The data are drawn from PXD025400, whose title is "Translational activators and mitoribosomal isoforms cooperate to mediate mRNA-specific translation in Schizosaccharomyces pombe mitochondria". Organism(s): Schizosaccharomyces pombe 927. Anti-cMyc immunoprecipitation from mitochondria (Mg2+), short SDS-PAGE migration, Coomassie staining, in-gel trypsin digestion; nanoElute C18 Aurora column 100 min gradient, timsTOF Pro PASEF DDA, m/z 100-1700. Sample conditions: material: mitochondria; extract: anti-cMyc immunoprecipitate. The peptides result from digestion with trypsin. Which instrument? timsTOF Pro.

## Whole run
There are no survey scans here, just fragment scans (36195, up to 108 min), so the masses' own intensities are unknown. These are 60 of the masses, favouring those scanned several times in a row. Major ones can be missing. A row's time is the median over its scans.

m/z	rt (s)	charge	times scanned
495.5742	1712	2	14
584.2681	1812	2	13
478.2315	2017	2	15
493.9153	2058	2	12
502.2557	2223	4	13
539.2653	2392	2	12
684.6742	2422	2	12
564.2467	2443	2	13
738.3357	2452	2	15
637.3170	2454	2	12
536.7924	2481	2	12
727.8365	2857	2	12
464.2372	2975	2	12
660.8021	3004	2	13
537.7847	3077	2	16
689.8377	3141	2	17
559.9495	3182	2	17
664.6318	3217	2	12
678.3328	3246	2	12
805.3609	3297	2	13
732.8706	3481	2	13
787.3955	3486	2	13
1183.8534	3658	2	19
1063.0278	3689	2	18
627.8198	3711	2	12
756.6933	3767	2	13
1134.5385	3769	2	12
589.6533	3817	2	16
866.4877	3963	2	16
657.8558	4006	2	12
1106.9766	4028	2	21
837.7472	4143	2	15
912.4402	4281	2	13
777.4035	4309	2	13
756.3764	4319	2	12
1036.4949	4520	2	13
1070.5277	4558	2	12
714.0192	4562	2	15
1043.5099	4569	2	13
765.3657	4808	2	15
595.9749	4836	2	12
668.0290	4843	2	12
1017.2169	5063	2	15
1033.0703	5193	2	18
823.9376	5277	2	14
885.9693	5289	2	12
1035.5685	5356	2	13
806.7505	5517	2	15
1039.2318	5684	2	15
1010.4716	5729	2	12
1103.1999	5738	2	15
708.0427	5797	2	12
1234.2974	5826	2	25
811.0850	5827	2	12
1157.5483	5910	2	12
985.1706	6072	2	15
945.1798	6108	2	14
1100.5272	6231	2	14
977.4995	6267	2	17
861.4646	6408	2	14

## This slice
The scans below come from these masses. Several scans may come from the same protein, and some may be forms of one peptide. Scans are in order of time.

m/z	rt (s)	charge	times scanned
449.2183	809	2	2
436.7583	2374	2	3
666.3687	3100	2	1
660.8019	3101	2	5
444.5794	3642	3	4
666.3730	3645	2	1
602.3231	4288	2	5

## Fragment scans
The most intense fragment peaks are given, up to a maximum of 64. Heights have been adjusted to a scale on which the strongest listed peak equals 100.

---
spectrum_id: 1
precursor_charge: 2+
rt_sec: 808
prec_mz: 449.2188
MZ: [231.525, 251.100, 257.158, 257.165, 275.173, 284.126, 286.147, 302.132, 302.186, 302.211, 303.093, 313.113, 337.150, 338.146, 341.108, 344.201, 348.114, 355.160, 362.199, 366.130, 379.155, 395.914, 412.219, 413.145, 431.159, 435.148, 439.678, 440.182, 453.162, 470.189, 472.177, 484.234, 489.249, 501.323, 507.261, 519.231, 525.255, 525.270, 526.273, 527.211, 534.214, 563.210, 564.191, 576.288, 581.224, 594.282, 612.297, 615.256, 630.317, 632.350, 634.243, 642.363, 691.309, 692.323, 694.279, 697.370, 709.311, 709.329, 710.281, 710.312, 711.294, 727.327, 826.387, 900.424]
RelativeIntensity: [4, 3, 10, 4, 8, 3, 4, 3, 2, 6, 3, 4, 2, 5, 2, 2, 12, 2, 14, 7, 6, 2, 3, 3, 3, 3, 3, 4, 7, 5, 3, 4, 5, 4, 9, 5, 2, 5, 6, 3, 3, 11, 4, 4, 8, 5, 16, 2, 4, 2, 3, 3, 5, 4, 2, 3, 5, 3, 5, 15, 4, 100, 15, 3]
Peptide: AVDSYSQK (secure)
From: Glycerol dehydrogenase 1 (gld1, O13702)
Fragment ions:
727.327: y6
612.297: y5
826.387: y7
710.312: y6-NH3
362.199: y3
507.261: y4-H2O
275.173: y2
366.130: internal DSY
453.162: internal DSYS
594.282: y5-H2O
709.311: y6-H2O
525.270: y4
284.126: internal VDS-H2O
251.100: internal SY
302.132: internal VDS
355.160: b4-H2O

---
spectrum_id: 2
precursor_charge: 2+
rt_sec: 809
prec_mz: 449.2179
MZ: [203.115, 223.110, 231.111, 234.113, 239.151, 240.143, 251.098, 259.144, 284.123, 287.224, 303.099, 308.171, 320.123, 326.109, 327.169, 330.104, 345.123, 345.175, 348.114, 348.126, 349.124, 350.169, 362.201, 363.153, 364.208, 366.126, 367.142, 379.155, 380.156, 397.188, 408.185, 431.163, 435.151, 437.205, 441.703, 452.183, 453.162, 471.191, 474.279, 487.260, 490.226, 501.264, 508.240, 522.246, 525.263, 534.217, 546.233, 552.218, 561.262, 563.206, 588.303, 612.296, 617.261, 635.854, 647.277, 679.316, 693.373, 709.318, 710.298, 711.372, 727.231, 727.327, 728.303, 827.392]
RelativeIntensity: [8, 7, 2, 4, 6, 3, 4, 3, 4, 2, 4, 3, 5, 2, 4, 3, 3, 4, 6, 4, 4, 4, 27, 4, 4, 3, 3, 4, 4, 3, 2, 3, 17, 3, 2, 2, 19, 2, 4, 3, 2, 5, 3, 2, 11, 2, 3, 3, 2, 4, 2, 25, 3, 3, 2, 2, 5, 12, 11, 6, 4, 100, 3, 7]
Same precursor as scan 1 and at about the same time. Recurring here: that scan's y3, y4, y5 and y6.
Peptide: AVDSYSQK (secure)
From: Glycerol dehydrogenase 1 (gld1, O13702)
Fragment ions:
727.327: y6
362.201: y3
612.296: y5
453.162: internal DSYS
709.318: y6-H2O
525.263: y4
710.298: y6-NH3
345.175: y3-NH3
508.240: y4-NH3

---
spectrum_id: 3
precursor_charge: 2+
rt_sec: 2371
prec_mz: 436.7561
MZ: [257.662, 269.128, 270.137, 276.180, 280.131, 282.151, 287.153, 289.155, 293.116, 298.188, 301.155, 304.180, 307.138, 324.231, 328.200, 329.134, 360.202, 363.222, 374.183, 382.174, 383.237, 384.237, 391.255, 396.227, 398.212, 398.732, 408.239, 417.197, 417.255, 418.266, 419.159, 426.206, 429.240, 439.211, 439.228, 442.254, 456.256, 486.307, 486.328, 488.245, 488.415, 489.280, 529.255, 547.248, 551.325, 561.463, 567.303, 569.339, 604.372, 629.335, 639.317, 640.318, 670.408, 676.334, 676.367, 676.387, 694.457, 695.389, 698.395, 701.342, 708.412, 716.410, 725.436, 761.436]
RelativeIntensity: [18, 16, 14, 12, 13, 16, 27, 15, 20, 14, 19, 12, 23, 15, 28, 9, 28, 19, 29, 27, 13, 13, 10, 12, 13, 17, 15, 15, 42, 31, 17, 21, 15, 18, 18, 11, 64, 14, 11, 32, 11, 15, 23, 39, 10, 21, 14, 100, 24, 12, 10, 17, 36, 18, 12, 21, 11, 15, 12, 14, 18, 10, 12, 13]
Peptide: FRLPPSR (secure)
From: Glycerol dehydrogenase 1 (gld1, O13702)
Fragment ions:
569.339: y5
456.256: y4
417.255: b3
287.153: b2-NH3
363.222: y6++
708.412: y6-NH3
439.228: y4-NH3
257.662: b4++
725.436: y6
304.180: b2
698.395: b6
276.180: a2
551.325: y5-H2O

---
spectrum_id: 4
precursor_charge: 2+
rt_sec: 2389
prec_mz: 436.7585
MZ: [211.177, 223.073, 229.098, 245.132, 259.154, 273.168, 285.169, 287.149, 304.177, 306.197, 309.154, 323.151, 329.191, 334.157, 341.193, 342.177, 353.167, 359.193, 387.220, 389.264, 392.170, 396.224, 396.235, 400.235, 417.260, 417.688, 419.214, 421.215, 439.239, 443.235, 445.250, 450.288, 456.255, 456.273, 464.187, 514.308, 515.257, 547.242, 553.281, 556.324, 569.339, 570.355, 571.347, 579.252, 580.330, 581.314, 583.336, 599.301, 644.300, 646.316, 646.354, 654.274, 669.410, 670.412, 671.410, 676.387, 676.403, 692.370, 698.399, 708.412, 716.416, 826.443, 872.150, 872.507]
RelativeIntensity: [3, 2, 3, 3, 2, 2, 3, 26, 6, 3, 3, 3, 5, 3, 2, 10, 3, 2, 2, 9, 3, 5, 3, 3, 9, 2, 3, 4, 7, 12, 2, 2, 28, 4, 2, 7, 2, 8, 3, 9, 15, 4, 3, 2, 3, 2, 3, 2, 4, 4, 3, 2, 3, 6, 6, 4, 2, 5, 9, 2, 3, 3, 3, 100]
Same precursor as scan 3 and at about the same time. The peaks in common include that scan's b2, b3, b6, y4 and y5.
Peptide: FRLPPSR (secure)
From: Glycerol dehydrogenase 1 (gld1, O13702)
Fragment ions:
872.507: p
456.255: y4
287.149: b2-NH3
569.339: y5
342.177: y3-NH3
389.264: a3
698.399: b6
417.260: b3
439.239: y4-NH3
514.308: b4
304.177: b2
285.169: y5++
400.235: b3-NH3
341.193: y3-H2O
708.412: y6-NH3

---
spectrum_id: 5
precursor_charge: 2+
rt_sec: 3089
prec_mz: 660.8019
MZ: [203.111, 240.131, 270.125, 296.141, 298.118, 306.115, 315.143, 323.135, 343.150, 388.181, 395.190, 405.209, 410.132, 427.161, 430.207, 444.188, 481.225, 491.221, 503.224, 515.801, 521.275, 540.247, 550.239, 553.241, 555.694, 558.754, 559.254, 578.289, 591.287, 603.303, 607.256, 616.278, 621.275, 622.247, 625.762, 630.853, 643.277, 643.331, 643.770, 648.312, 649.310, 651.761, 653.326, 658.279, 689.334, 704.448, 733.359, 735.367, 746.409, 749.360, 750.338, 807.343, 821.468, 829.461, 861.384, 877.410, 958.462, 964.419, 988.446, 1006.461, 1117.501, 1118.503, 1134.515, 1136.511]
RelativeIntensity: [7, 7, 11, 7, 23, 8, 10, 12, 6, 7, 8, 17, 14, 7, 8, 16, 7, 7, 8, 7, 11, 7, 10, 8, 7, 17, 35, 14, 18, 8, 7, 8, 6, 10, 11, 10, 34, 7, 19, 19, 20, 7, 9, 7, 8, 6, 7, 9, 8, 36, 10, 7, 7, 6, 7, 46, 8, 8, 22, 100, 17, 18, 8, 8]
Peptide: WQEQTGWTER (secure)
From: Glycerol dehydrogenase 1 (gld1, O13702)
Fragment ions:
1006.461: y8
877.410: y7
749.360: y6
559.254: y9-NH3++
298.118: b2-NH3
988.446: y8-H2O
648.312: y5
591.287: y4
1118.503: y9-NH3 M+1
1117.501: y9-NH3
558.754: y9-H2O++
405.209: y3
444.188: b3
315.143: b2
1134.515: y9
430.207: y7-H2O++
427.161: b3-NH3
388.181: y3-NH3

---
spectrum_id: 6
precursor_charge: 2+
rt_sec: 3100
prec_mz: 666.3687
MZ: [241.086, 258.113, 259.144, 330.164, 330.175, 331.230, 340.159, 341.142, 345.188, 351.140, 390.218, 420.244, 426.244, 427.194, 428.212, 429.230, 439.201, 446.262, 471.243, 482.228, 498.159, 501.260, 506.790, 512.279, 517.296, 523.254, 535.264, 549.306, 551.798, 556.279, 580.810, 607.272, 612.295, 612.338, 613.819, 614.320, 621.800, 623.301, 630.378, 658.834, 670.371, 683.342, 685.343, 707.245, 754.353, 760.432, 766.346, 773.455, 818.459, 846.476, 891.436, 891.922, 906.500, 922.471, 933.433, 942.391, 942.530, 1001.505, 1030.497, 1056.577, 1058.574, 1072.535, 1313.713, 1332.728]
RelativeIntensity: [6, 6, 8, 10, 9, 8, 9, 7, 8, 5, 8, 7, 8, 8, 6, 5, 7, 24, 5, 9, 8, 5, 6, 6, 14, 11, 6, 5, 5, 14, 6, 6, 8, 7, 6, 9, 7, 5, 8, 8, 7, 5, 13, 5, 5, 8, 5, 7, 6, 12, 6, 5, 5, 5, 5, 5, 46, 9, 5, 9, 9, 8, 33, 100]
Peptide: KFNPSQIADAIK (secure)
From: Glycerol dehydrogenase 1 (gld1, O13702)
Fragment ions:
942.530: y9
446.262: y4
517.296: y5
556.279: b5-H2O
685.343: b6-NH3
1056.577: y10
1001.505: b9
630.378: y6
259.144: b2-NH3
427.194: internal NPSQ
612.295: internal PSQIAD
331.230: y3
390.218: b3
1072.535: b10
428.212: internal QIAD
429.230: y4-NH3
501.260: b9++

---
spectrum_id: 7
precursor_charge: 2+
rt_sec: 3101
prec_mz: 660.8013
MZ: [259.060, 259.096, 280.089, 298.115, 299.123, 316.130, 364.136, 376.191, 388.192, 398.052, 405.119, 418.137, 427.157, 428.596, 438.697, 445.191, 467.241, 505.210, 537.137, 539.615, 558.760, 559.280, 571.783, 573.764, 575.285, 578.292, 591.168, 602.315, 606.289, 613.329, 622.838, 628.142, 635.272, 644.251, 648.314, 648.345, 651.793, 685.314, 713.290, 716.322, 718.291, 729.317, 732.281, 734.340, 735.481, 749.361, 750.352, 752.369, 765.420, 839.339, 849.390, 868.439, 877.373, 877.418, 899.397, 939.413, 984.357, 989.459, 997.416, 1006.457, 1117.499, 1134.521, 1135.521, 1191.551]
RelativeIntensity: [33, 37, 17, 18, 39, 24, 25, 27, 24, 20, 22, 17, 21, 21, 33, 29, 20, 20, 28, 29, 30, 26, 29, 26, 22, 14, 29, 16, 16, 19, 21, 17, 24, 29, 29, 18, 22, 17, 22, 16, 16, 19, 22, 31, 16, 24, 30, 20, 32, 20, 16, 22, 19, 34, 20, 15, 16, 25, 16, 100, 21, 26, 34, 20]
The same precursor as scan 5 and at about the same time. Shared peaks include scan 5's y5, y6, y7, y8 and y9.
Peptide: WQEQTGWTER (secure)
From: Glycerol dehydrogenase 1 (gld1, O13702)
Fragment ions:
1006.457: y8
1135.521: y9 M+1
877.418: y7
558.760: y9-H2O++
648.314: y5
1134.521: y9
749.361: y6
713.290: b6-NH3
651.793: p-H2O++
1117.499: y9-NH3

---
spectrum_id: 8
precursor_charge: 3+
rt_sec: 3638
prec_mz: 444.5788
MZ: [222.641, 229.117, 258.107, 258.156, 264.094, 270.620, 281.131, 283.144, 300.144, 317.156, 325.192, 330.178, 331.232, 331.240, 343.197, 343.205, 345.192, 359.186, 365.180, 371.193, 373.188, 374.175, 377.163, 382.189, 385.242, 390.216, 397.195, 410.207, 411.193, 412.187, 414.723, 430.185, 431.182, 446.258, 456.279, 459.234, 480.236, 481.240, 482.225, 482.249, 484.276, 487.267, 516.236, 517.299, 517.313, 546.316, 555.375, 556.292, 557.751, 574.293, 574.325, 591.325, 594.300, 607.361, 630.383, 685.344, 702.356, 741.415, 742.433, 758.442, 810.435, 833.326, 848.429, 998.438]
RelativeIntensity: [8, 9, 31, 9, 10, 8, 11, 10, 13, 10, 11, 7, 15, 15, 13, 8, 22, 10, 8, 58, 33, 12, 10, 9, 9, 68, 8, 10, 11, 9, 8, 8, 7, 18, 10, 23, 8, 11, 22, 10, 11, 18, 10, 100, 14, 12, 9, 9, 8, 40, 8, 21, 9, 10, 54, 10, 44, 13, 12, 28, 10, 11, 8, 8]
The same neutral mass as scan 6, in a different charge state, but 9 min later. Recurring here: scan 6's b3, y3, y4, y5 and y6.
Peptide: KFNPSQIADAIK (secure)
From: Glycerol dehydrogenase 1 (gld1, O13702)
Fragment ions:
517.299: y5
390.216: b3
371.193: internal IADA
630.383: y6
702.356: b6
574.293: b5
373.188: b3-NH3
258.107: internal ADA
758.442: y7
446.258: y4
487.267: b4
331.232: y3
741.415: y7-NH3
258.156: b2-H2O
556.292: b5-H2O
414.723: y8-NH3++

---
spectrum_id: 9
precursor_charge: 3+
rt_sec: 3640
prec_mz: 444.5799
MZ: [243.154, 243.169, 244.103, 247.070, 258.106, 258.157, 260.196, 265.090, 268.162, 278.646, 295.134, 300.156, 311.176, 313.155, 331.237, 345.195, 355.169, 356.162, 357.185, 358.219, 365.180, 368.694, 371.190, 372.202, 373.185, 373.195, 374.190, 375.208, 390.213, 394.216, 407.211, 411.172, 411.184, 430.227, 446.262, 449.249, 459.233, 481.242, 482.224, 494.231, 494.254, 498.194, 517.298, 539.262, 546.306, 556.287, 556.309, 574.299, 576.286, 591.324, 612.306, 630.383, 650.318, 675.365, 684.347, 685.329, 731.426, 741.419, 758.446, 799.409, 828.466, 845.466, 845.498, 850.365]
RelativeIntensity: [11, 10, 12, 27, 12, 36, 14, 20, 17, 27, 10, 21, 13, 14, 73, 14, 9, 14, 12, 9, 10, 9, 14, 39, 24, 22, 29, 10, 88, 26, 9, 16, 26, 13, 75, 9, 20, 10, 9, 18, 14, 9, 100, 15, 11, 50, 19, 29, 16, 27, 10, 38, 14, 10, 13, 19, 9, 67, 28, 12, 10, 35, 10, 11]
Same precursor as scan 8 and at about the same time. The peaks in common include scan 8's b3, b5, y3, y4, y5, y6 and y7.
Peptide: KFNPSQIADAIK (secure)
From: Glycerol dehydrogenase 1 (gld1, O13702)
Fragment ions:
517.298: y5
390.213: b3
446.262: y4
331.237: y3
741.419: y7-NH3
556.287: b5-H2O
372.202: b3-H2O
630.383: y6
258.157: b2-H2O
845.466: y8
574.299: b5
758.446: y7
278.646: b5-H2O++
373.185: b3-NH3
300.156: internal IAD
685.329: b6-NH3
260.196: y2
371.190: internal IADA
684.347: b6-H2O
546.306: a5
243.169: y2-NH3

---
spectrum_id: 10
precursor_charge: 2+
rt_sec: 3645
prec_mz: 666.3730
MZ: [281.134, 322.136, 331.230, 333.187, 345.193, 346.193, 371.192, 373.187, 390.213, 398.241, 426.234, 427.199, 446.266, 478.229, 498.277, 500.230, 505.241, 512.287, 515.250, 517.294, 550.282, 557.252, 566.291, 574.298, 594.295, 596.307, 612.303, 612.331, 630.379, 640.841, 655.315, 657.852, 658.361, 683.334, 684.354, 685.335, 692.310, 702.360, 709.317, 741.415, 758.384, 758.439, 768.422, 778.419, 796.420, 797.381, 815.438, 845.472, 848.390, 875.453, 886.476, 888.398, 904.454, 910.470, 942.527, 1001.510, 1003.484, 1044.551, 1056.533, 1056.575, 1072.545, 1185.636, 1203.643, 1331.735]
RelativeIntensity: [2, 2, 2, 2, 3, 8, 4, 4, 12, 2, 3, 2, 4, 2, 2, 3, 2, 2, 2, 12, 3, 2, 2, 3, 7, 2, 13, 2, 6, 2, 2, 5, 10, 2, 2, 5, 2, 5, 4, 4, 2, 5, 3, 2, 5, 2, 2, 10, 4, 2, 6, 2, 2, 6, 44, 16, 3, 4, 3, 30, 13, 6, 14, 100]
Same precursor as scan 6, but 9 min later. Recurring here: that scan's b9, b10, y3, y4, y5, y6, y9 and y10.
Peptide: KFNPSQIADAIK (secure)
From: Glycerol dehydrogenase 1 (gld1, O13702)
Fragment ions:
1331.735: p
942.527: y9
1056.575: y10
1001.510: b9
1203.643: y11
1072.545: b10
517.294: y5
390.213: b3
845.472: y8
1185.636: b11
630.379: y6
886.476: b8
702.360: b6
685.335: b6-NH3
657.852: p-NH3++
758.439: y7
373.187: b3-NH3
446.266: y4
371.192: internal IADA
741.415: y7-NH3
1044.551: a10
426.234: internal PSQI
574.298: b5
684.354: b6-H2O
331.230: y3
815.438: b7

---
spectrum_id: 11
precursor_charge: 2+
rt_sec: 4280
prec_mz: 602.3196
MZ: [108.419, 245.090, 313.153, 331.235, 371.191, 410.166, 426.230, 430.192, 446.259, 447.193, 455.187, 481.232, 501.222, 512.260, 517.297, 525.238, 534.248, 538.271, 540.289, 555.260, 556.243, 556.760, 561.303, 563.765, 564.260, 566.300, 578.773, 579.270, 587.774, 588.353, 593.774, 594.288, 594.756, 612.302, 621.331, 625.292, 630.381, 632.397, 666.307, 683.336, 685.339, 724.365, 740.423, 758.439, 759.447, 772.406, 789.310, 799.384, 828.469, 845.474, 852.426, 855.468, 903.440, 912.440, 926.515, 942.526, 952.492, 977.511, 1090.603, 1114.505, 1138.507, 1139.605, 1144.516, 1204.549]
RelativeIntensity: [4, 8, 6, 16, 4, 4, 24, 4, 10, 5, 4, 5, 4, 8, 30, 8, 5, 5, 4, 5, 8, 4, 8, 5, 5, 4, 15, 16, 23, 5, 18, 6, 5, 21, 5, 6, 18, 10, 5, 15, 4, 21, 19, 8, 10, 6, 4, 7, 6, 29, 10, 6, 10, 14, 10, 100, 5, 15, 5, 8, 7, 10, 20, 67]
Against scan 8, this peptide measures about 128.09 Da lighter. Shared peaks include that scan's y3, y4, y5, y6 and y7.
Peptide: FNPSQIADAIK (secure)
From: Glycerol dehydrogenase 1 (gld1, O13702)
Fragment ions:
942.526: y9
517.297: y5
845.474: y8
426.230: internal PSQI
612.302: internal PSQIAD
740.423: y7-H2O
630.381: y6
331.235: y3
446.259: y4
758.439: y7
245.090: b2-NH3
313.153: internal PSQ
371.191: internal IADA

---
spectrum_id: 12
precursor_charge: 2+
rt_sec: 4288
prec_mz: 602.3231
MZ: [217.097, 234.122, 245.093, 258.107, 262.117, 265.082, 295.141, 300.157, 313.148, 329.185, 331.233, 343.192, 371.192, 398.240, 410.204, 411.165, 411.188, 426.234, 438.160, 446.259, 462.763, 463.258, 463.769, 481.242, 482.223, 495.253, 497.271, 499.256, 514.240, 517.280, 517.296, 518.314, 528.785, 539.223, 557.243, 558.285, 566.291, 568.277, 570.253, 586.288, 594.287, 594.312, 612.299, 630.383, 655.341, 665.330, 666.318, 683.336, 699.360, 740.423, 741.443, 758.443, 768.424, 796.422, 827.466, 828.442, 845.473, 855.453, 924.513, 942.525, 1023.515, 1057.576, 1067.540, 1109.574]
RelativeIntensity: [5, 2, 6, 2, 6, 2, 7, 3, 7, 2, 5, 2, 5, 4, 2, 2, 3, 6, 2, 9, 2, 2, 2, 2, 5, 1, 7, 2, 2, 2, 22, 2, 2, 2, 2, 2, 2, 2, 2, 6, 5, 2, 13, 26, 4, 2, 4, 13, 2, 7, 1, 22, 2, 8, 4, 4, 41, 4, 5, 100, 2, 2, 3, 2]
Same precursor as scan 11 and at about the same time. The peaks in common include that scan's y3, y4, y5, y6, y7, y8 and y9.
Peptide: FNPSQIADAIK (secure)
From: Glycerol dehydrogenase 1 (gld1, O13702)
Fragment ions:
942.525: y9
845.473: y8
630.383: y6
517.296: y5
758.443: y7
612.299: internal PSQIAD
446.259: y4
313.148: internal PSQ
295.141: internal PSQ-H2O
497.271: internal PSQIA
740.423: y7-H2O
245.093: b2-NH3
426.234: internal PSQI
262.117: b2
371.192: internal IADA
331.233: y3
924.513: y9-H2O
827.466: y8-H2O
828.442: y8-NH3
300.157: internal IAD
463.258: y9-NH3++
557.243: b5-NH3
528.785: y10++
234.122: a2
258.107: internal ADA
462.763: y9-H2O++

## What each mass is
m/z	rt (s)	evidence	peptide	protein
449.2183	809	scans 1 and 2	AVDSYSQK	gld1
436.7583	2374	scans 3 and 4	FRLPPSR	gld1
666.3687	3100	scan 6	KFNPSQIADAIK	gld1
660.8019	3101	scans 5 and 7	WQEQTGWTER	gld1
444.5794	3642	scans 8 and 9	KFNPSQIADAIK	gld1
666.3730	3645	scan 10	KFNPSQIADAIK	gld1
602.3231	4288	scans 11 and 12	FNPSQIADAIK	gld1

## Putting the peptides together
- Scans 1, 2, 3, 4, 5, 6, 7, 8, 9, 10, 11 and 12: 5 peptides of Glycerol dehydrogenase 1 (gld1, O13702). These scans cover residues 404-440 of its 450 residues.